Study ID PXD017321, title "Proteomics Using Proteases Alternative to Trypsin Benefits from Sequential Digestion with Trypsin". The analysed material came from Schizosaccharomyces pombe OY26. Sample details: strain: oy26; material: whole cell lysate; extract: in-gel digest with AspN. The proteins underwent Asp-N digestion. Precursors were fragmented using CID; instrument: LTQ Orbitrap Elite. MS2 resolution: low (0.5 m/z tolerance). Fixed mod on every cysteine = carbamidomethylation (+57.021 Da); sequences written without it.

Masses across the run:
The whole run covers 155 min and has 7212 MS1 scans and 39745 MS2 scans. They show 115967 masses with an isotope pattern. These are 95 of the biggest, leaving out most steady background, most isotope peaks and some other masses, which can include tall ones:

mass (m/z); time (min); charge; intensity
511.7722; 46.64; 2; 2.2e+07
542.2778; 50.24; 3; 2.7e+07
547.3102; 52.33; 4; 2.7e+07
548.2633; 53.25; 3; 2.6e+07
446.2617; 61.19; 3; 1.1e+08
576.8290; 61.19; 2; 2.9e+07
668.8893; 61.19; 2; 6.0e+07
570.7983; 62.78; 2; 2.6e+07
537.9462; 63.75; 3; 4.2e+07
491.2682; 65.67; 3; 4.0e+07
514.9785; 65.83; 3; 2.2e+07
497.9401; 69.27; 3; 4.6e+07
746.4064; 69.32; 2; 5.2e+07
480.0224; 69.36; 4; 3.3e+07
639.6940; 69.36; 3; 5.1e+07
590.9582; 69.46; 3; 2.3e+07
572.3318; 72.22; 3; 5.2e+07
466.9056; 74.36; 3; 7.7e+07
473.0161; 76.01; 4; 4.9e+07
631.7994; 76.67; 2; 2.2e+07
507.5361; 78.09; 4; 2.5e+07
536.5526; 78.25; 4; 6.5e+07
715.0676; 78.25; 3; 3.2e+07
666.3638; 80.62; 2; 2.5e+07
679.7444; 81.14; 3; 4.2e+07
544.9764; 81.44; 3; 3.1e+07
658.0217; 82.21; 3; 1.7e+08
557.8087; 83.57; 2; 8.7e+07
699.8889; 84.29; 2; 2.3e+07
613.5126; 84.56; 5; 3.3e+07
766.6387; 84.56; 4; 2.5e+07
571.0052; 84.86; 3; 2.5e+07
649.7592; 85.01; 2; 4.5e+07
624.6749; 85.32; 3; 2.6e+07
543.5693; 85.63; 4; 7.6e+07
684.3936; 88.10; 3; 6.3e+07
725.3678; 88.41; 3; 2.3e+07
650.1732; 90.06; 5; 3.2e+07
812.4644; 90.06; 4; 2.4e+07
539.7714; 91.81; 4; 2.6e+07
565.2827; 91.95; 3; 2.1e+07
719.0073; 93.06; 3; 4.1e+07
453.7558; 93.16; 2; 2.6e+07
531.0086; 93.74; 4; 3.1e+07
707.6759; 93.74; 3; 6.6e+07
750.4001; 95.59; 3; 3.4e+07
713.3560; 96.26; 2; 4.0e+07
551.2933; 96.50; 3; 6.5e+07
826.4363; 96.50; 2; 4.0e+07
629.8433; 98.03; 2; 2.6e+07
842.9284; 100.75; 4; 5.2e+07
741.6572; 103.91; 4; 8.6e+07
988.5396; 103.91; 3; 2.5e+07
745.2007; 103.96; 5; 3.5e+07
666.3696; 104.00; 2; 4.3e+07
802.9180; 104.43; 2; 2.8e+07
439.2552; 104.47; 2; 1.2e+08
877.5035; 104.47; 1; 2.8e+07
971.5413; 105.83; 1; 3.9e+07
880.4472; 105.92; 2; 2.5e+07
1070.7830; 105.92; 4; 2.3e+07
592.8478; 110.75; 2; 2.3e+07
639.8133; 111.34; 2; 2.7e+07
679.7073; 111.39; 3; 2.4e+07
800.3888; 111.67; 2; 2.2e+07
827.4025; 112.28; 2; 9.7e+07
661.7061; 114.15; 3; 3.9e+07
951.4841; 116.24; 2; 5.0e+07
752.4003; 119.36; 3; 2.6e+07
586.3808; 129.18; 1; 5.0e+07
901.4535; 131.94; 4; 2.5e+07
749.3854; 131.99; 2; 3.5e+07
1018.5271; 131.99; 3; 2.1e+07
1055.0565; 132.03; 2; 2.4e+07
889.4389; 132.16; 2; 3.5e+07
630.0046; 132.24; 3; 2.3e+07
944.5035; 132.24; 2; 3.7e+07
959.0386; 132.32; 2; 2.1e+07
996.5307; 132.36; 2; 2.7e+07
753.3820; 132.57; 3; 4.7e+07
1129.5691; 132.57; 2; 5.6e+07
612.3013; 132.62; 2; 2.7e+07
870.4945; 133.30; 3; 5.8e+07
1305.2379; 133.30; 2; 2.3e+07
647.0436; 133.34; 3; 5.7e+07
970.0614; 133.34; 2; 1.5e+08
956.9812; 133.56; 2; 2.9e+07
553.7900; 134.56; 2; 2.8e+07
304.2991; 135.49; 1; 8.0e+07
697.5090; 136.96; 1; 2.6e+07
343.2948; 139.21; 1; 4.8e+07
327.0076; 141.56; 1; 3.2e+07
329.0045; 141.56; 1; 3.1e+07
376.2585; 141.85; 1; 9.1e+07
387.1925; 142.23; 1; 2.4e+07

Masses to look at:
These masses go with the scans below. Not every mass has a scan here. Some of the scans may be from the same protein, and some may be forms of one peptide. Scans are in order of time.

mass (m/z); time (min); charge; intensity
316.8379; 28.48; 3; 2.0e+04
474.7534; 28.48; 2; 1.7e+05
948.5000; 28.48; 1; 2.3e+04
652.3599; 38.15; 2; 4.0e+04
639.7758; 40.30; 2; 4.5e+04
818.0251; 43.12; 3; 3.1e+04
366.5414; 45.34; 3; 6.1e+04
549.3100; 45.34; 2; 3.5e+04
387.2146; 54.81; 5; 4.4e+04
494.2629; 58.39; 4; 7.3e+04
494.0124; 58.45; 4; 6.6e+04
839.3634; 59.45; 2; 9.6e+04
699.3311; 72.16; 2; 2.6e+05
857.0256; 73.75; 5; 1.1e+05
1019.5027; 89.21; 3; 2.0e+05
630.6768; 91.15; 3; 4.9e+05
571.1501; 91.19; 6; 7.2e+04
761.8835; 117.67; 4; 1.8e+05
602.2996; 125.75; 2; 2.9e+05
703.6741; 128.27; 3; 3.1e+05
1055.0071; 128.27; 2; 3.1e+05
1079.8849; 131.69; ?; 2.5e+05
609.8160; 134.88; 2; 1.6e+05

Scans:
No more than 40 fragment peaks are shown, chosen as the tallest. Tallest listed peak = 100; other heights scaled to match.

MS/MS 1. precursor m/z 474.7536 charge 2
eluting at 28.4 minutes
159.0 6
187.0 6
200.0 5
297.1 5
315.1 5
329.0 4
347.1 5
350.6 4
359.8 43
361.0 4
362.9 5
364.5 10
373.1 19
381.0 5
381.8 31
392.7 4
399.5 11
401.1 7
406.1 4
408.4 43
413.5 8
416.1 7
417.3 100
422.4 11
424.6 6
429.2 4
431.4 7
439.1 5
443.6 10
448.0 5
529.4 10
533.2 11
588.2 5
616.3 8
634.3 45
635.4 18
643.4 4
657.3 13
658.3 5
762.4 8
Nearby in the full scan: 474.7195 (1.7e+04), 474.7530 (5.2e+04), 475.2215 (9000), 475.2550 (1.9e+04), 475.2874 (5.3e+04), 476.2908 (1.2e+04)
Top candidate: DAKTKEGLS 0.99
Source protein: CUB1 family protein C30C2.08 (SPAC30C2.08, Q9P6K3)
Ions assigned: y5 at 533.2; y6 at 634.3; y7 at 762.4; y7++ at 381.8; y8++ at 417.3; b2 at 187.0; b3 at 315.1; b4 at 416.1; b8++ at 422.4; y6-H2O at 616.3; y8-H2O++ at 408.4; b3-H2O at 297.1; a2 at 159.0; y7-H2O++ or y7-NH3++ at 373.1; y6 isotope at 635.4

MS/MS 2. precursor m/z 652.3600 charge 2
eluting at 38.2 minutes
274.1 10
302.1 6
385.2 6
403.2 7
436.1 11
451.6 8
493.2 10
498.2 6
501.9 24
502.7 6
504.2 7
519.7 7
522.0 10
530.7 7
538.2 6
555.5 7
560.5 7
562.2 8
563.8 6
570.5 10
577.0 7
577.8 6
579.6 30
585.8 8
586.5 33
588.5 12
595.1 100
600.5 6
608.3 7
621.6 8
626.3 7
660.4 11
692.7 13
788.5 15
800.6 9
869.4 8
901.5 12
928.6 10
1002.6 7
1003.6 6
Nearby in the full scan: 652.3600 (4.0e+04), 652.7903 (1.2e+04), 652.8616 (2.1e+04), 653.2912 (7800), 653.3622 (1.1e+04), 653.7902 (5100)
Top candidate: DWTLKRKTQQ 0.99
Source protein: Casein kinase I homolog hhp1 (hhp1, P40235)
Ions assigned: y4 at 504.2; y5 at 660.4; y6 at 788.5; y7 at 901.5; y8 at 1002.6; y8++ at 501.9; y9++ at 595.1; b2 at 302.1; b3 at 403.2; b6 at 800.6; b7 at 928.6; b9++ at 579.6; b3-H2O at 385.2; b4-H2O at 498.2; b5-H2O at 626.3; a2 at 274.1

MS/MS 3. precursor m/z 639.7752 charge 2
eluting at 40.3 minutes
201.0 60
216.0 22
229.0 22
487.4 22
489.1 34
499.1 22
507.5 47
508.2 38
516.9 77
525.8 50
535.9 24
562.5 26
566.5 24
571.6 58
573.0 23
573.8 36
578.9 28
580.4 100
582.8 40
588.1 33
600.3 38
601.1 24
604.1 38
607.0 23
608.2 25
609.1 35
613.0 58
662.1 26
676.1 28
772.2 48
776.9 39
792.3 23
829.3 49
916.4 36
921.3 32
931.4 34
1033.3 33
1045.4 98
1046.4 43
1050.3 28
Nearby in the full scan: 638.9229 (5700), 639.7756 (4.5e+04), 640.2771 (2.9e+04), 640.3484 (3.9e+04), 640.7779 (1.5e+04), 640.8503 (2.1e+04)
Top candidate: DIEEREGSENT 0.99
Source protein: CUB1 family protein C30C2.08 (SPAC30C2.08, Q9P6K3)
Ions assigned: y7 at 792.3; y8 at 921.3; y9 at 1050.3; y9++ at 525.8; b2 at 229.0; b6 at 772.2; b7 at 829.3; b8 at 916.4; b9 at 1045.4; y2-H2O at 216.0; a2 at 201.0; b9 isotope at 1046.4

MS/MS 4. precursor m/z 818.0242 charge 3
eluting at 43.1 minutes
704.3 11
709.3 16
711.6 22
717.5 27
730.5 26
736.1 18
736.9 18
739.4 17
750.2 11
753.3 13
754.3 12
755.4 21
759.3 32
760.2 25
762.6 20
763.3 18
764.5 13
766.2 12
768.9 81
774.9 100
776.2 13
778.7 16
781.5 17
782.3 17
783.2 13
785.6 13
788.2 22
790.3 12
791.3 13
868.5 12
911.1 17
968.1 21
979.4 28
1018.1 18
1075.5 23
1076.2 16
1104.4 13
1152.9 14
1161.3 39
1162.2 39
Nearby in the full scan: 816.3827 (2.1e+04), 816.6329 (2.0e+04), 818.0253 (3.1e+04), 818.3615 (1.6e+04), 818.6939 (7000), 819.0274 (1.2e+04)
Top candidate: DEKHQHDIEEREGSENTDGNL 0.90
Source protein: CUB1 family protein C30C2.08 (SPAC30C2.08, Q9P6K3)
Ions assigned: b11++ at 709.3; b17++ at 1018.1; b18++ at 1075.5; b20++ at 1161.3

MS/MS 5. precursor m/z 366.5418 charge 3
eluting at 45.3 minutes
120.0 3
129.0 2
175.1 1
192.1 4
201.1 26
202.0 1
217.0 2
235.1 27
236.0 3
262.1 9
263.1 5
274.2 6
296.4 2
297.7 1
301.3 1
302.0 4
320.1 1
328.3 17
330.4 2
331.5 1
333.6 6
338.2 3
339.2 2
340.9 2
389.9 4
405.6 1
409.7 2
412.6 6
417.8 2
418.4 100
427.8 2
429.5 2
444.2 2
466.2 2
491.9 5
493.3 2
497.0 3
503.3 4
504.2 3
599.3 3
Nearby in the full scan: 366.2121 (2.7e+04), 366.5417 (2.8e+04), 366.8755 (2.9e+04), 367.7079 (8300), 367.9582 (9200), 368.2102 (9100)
Top candidate: DFGLAKKYR 0.99
Source protein: Casein kinase I homolog hhp1 (hhp1, P40235) (or a close relative)
Ions assigned: y2 at 338.2; y3 at 466.2; y6++ at 389.9; y7++ at 418.4; y8++ at 491.9; y8+++ at 328.3; b3-H2O at 302.0; a2 at 235.1; immonium F at 120.0

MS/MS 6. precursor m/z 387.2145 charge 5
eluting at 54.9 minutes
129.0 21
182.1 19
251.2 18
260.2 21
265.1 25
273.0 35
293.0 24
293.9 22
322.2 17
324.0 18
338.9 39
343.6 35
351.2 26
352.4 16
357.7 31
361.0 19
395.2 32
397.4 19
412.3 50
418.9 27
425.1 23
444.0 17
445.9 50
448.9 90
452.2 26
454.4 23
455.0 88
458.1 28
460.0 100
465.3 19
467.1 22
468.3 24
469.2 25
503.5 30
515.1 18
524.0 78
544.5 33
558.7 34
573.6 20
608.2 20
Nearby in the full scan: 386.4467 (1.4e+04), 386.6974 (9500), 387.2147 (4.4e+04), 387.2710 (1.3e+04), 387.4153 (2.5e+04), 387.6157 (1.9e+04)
Top candidate: DRTRFIEKNEVFHLK 0.99
Source protein: CUB1 family protein C30C2.08 (SPAC30C2.08, Q9P6K3)
Ions assigned: y2 at 260.2; y3 at 397.4; y4 at 544.5; y4++ at 273.0; y5++ at 322.2; y7++ at 444.0; b4++ at 265.1; b6++ at 395.2; b7++ at 460.0; b8++ at 524.0; b13+++ at 558.7; y1-H2O at 129.0; b5++ or y8+++ at 338.9

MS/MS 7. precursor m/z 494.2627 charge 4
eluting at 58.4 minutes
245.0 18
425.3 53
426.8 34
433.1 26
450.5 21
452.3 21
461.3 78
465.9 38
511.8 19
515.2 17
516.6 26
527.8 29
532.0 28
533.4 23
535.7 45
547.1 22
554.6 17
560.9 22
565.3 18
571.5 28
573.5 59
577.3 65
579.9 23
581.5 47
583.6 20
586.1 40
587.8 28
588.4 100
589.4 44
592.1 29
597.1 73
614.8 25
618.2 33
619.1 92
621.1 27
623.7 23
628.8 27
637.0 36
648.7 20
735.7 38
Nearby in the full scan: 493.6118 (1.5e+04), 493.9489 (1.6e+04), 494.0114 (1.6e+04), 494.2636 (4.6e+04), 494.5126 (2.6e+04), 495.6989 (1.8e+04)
Top candidate: DEMKSSPKLQQIYHRL via the M+1 peak 0.99
Source protein: CUB1 family protein C30C2.08 (SPAC30C2.08, Q9P6K3)
Ions assigned: y3 at 425.3; y4 at 588.4; y8++ at 535.7; y10++ at 648.7; y12++ at 735.7; y13+++ at 533.4; y14+++ at 577.3; b2 at 245.0; b8++ at 452.3; b11++ at 637.0; y4 isotope at 589.4

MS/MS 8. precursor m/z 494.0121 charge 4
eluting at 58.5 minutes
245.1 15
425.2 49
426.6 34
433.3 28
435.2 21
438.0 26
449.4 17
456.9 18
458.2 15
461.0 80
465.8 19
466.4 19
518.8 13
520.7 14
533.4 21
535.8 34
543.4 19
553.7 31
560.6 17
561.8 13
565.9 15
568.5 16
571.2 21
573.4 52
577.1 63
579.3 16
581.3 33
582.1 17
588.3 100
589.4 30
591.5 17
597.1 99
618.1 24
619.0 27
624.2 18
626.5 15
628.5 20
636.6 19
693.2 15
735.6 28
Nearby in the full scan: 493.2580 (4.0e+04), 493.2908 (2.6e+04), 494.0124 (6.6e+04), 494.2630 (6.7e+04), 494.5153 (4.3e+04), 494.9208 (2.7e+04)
Top candidate: DEMKSSPKLQQIYHRL 0.99
Source protein: CUB1 family protein C30C2.08 (SPAC30C2.08, Q9P6K3)
Ions assigned: y3 at 425.2; y4 at 588.3; y8++ at 535.8; y12++ at 735.6; y14+++ at 577.1; b2 at 245.1; b12++ at 693.2; y4 isotope at 589.4

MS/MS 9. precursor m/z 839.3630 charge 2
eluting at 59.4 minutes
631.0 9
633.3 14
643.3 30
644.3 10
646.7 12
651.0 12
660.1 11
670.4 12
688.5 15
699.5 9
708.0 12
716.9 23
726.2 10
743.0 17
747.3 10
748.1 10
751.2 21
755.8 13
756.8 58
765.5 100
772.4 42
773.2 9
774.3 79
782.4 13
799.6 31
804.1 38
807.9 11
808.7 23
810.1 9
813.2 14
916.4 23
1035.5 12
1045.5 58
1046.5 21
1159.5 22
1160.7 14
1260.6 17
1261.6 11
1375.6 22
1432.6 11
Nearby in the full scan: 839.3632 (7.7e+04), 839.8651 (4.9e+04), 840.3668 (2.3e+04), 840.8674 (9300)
Compared with scan 3, this peptide measures about 399.18 Da heavier. The peaks in common include scan 3's b6, b8 and b9.
Top candidate: DIEEREGSENTDGNL 0.99
Source protein: CUB1 family protein C30C2.08 (SPAC30C2.08, Q9P6K3)
Ions assigned: y6 at 633.3; y10 at 1035.5; b5 at 643.3; b6 at 772.4; b8 at 916.4; b9 at 1045.5; b10 at 1159.5; b11 at 1260.6; b11++ at 631.0; b12 at 1375.6; b12++ at 688.5; b13 at 1432.6; b14++ at 774.3; b5 isotope at 644.3; b6 isotope at 773.2; b9 isotope at 1046.5; b11 isotope at 1261.6

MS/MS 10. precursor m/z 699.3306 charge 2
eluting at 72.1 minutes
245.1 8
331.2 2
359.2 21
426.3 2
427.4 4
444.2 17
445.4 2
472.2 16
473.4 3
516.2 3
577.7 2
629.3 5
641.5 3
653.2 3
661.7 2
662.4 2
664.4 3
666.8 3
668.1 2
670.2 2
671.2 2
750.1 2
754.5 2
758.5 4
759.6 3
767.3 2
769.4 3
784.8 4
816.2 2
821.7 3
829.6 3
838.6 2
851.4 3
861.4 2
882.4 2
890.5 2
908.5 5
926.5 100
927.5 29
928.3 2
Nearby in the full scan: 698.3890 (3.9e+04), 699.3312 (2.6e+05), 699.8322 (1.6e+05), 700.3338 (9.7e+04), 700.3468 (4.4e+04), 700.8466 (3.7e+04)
Top candidate: DENIPAELHTTTG 0.99
Source protein: Enhancer of mRNA-decapping protein 3 (edc3, O94752)
Ions assigned: y5 at 516.2; y6 at 629.3; y7 at 758.5; y9 at 926.5; b2 at 245.1; b3 at 359.2; b4 at 472.2; b7 at 769.4; b8 at 882.4; y9-H2O at 908.5; a3 at 331.2; a4 at 444.2; b4 isotope at 473.4; y7 isotope at 759.6; y9 isotope at 927.5

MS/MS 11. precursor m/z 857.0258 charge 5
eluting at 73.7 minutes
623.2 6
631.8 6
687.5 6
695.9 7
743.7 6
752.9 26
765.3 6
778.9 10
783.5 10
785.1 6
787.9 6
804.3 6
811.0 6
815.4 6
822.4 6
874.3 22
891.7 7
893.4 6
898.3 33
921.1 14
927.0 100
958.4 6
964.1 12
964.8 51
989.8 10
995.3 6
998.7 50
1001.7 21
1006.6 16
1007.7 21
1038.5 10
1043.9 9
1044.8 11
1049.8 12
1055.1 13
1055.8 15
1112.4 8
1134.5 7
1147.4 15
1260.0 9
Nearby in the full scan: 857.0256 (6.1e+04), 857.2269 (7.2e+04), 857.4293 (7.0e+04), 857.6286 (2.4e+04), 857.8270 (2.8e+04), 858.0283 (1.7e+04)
Top candidate: DQQHQQQLQQQLSATPQAINPPPERSSFRNYQKQNF via the M+1 peak 0.45 or DQQHQQQLQQQLSATPQAINPPPERSSFRNYQKQN[+0.9840]F 0.15 or DQQHQQQLQQQLSATPQAINPPPERSSFRN[+0.9840]YQKQNF 0.15
Source protein: Casein kinase I homolog hhp1 (hhp1, P40235), if the peptide is right
Ions assigned under the best match: y12++ at 787.9; y17++ at 1055.1; y19++ at 1147.4; y21++ at 1260.0; y24+++ at 927.0; y27+++ at 1049.8; b6 at 765.3; b7 at 893.4; b8 at 1006.6; b9 at 1134.5; b10++ at 631.8; b11++ at 695.9

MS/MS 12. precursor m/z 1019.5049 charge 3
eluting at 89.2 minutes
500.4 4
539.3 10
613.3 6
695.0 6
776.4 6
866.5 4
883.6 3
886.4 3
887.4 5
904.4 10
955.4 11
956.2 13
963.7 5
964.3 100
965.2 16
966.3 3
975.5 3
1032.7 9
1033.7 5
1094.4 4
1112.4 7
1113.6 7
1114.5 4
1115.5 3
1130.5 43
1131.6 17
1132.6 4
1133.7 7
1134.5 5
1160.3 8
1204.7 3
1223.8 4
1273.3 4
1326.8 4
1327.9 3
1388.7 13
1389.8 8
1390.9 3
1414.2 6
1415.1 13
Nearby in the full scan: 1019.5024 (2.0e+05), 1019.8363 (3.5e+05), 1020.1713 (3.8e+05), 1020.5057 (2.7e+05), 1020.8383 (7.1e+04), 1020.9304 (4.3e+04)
Top candidate: DEKGGDINTTVPVINDPSATGAQYINRPN 0.99
Source protein: Casein kinase I homolog hhp1 (hhp1, P40235)
Ions assigned: y4 at 500.4; y5 at 613.3; y6 at 776.4; y7 at 904.4; y8 at 975.5; y10 at 1133.7; y11 at 1204.7; y13 at 1388.7; y13++ at 695.0; y18++ at 964.3; b11 at 1130.5; b13 at 1326.8; b17++ at 883.6; b27++ at 1414.2; y7-H2O at 886.4; y7-NH3 at 887.4; b11-H2O at 1112.4; b11-NH3 at 1113.6; y18-NH3++ or y18-H2O++ at 955.4; b21-H2O++ or y9 at 1032.7; b11 isotope at 1131.6; y10 isotope at 1134.5; b13 isotope at 1327.9; y13 isotope at 1389.8

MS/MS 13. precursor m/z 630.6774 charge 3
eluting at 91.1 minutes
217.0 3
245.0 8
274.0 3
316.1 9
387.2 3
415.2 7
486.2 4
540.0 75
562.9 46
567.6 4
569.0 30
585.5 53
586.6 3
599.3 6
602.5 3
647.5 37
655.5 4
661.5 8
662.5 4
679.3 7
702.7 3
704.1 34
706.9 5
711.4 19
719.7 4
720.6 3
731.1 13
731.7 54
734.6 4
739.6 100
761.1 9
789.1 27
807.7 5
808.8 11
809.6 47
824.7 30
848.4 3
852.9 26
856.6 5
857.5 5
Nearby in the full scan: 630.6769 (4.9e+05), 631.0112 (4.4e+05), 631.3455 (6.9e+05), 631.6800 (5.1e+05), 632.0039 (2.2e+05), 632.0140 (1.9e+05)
Top candidate: DASPVVVKYLNNKLAVC 0.65
Source protein: CUB1 family protein C30C2.08 (SPAC30C2.08, Q9P6K3), if the peptide is right
Ions assigned: y11++ at 661.5; y12++ at 711.4; y14++ at 808.8; y14+++ at 540.0; y15++ at 852.9; y15+++ at 569.0; b3 at 274.0; b16++ at 856.6

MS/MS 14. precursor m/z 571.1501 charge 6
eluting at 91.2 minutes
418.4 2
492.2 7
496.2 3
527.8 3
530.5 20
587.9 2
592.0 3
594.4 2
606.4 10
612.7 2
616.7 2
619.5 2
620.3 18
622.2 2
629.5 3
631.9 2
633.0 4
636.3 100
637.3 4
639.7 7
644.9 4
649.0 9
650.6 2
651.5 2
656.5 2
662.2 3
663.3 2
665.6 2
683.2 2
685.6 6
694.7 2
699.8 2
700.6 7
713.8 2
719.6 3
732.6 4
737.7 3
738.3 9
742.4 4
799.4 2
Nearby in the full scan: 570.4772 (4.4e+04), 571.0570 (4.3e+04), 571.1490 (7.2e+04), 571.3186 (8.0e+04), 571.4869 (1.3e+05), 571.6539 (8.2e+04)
Top candidate: DIKPDNFLMGIGKRGNQVNIIDFGLAKKYR via the M+1 peak 0.90
Source protein: Casein kinase I homolog hhp1 (hhp1, P40235)
Ions assigned: y4 at 594.4; b6 at 683.2

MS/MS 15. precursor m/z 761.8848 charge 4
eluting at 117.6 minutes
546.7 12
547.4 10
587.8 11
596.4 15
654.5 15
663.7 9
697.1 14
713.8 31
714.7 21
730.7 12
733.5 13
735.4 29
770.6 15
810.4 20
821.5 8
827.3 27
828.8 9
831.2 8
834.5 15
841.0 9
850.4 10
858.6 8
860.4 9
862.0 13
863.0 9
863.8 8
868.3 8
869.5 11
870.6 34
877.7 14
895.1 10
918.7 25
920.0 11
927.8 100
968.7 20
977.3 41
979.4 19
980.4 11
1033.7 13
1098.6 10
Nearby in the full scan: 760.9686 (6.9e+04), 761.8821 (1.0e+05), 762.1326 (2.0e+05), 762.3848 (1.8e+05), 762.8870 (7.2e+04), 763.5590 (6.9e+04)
Top candidate: DHSVPEGQELVNSLLTQCHQLIEELR 0.90
Source protein: CUB1 family protein C30C2.08 (SPAC30C2.08, Q9P6K3)
Ions assigned: y11++ at 713.8; y12++ at 770.6; y13++ at 827.3; y14++ at 870.6; y15++ at 927.8; y17++ at 1033.7; b8 at 850.4; b9 at 979.4; b11++ at 596.4; b13++ at 697.1; b16++ at 860.4; y16++ or y25+++ at 977.3; b9 isotope at 980.4

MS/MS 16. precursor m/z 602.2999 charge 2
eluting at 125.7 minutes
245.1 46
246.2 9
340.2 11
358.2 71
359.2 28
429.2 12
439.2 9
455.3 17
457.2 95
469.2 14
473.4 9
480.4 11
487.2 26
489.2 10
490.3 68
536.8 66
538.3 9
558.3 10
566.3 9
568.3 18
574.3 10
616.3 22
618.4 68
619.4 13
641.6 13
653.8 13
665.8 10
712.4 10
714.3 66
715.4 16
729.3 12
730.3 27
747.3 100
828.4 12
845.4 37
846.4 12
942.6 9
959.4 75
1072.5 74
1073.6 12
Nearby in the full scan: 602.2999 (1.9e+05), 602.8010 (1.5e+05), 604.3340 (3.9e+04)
Top candidate: DELVEQMNLL 0.99
Source protein: CUB1 family protein C30C2.08 (SPAC30C2.08, Q9P6K3)
Ions assigned: y3 at 359.2; y4 at 490.3; y5 at 618.4; y6 at 747.3; y7 at 846.4; b2 at 245.1; b3 at 358.2; b4 at 457.2; b6 at 714.3; b7 at 845.4; b9 at 1072.5; y6-H2O at 729.3; y6-NH3 at 730.3; y7-H2O at 828.4; b3-H2O at 340.2; b4-H2O at 439.2; b5-H2O at 568.3; a4 at 429.2; a5 at 558.3; y8 or b8 at 959.4; y5 isotope at 619.4; b6 isotope at 715.4; b9 isotope at 1073.6

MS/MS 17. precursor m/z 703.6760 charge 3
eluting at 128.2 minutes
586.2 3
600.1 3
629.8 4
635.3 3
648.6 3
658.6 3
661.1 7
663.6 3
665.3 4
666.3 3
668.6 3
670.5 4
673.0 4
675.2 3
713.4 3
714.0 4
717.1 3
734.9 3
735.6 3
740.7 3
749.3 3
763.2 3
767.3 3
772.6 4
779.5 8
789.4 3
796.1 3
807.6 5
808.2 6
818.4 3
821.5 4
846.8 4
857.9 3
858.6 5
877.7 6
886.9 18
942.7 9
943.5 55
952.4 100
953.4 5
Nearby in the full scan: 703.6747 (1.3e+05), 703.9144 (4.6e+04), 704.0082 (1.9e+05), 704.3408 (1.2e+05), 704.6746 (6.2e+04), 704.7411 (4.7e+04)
Top candidate: [+42.0106]-MESLQRLLQGARMGTGMMG 0.60
Source protein: 26S proteasome regulatory subunit rpn11 (rpn11, P41878), if the peptide is right
Ions assigned: b16++ at 886.9; b17++ at 952.4; b17-H2O++ at 942.7

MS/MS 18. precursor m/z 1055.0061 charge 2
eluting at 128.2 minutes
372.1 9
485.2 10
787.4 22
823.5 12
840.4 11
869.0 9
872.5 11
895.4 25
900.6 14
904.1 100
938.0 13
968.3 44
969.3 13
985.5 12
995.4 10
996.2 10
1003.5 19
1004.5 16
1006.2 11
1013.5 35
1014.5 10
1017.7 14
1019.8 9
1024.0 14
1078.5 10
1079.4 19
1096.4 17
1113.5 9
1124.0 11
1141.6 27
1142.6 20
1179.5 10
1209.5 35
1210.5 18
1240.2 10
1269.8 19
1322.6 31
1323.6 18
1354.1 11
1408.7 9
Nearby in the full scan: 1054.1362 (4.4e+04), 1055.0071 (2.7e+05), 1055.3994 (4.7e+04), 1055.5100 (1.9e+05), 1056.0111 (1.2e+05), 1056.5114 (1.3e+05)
Top candidate: [+42.0106]-MESLQRLLQGARMGTGMMG 0.90
Source protein: 26S proteasome regulatory subunit rpn11 (rpn11, P41878)
Ions assigned: y8 at 840.4; y10 at 968.3; y11 at 1096.4; y12 at 1209.5; y13 at 1322.6; y17++ at 904.1; b6 at 787.4; b7 at 900.6; b8 at 1013.5; b9 at 1141.6; b11 at 1269.8; b18++ at 1017.7; y11-H2O at 1078.5; y11-NH3 at 1079.4; b3-H2O at 372.1; b4-H2O at 485.2; b12-NH3 at 1408.7; a7 at 872.5; a8 at 985.5; y10 isotope at 969.3; b8 isotope at 1014.5; b9 isotope at 1142.6; y12 isotope at 1210.5; y13 isotope at 1323.6

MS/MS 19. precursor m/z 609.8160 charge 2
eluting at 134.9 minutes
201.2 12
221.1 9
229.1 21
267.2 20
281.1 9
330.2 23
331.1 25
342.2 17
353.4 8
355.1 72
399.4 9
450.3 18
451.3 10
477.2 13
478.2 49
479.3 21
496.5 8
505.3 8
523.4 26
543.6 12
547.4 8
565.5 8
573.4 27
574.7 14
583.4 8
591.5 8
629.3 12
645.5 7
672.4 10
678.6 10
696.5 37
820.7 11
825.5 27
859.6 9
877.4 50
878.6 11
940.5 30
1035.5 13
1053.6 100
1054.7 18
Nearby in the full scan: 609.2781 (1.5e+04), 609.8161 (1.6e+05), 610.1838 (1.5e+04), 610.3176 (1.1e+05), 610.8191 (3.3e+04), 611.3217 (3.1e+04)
Top candidate: DLLGPSLEDLF 0.99
Source protein: Casein kinase I homolog hhp1 (hhp1, P40235) (or a close relative)
Ions assigned: y8 at 877.4; b2 at 229.1; b3 at 342.2; b5 at 496.5; b6 at 583.4; b7 at 696.5; b8 at 825.5; b9 at 940.5; b10 at 1053.6; y4-H2O at 505.3; b5-H2O at 478.2; b10-H2O at 1035.5; a2 at 201.2; b5-H2O isotope at 479.3; y8 isotope at 878.6; b10 isotope at 1054.7

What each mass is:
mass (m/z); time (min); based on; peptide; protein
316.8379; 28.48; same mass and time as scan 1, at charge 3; DAKTKEGLS; SPAC30C2.08
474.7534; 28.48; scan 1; DAKTKEGLS; SPAC30C2.08
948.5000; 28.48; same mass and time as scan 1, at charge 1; DAKTKEGLS; SPAC30C2.08
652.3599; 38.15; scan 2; DWTLKRKTQQ; hhp1
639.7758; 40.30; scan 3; DIEEREGSENT; SPAC30C2.08
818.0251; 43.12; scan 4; DEKHQHDIEEREGSENTDGNL; SPAC30C2.08
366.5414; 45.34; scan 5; DFGLAKKYR; hhp1 (or a close relative)
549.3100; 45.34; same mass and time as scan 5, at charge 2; DFGLAKKYR; hhp1 (or a close relative)
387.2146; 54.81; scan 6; DRTRFIEKNEVFHLK; SPAC30C2.08
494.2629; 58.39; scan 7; DEMKSSPKLQQIYHRL via the M+1 peak; SPAC30C2.08
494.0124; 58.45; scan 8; DEMKSSPKLQQIYHRL; SPAC30C2.08
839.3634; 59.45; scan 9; DIEEREGSENTDGNL; SPAC30C2.08
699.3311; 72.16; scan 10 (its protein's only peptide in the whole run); DENIPAELHTTTG; edc3 (rests on one peptide)
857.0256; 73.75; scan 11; DQQHQQQLQQQLSATPQAINPPPERSSFRNYQKQNF via the M+1 peak (only a guess); hhp1, if the peptide is right
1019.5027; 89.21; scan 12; DEKGGDINTTVPVINDPSATGAQYINRPN; hhp1
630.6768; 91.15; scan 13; DASPVVVKYLNNKLAVC (uncertain); SPAC30C2.08, if the peptide is right
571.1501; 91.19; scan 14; DIKPDNFLMGIGKRGNQVNIIDFGLAKKYR via the M+1 peak; hhp1
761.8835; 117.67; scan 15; DHSVPEGQELVNSLLTQCHQLIEELR; SPAC30C2.08
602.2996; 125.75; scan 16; DELVEQMNLL; SPAC30C2.08
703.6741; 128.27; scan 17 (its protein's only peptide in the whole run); [+42.0106]-MESLQRLLQGARMGTGMMG (uncertain); rpn11, if the peptide is right (rests on one peptide)
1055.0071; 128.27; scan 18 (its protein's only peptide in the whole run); [+42.0106]-MESLQRLLQGARMGTGMMG; rpn11 (rests on one peptide)
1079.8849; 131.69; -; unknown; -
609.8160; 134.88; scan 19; DLLGPSLEDLF; hhp1 (or a close relative)

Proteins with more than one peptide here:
- Scans 1, 3, 4, 6, 7, 8, 9, 15 and 16: 8 peptides of CUB1 family protein C30C2.08 (SPAC30C2.08, Q9P6K3). These scans cover residues 34-58, 254-278 and 411-457 of its 457 residues. Scan 13 may belong here too.
- Scans 2, 5, 12, 14 and 19: 5 peptides of Casein kinase I homolog hhp1 (hhp1, P40235). These scans cover residues 85-95, 130-159, 291-300 and 337-365 of its 365 residues. 2 of the peptides could also come from a close relative. Scan 11 may belong here too.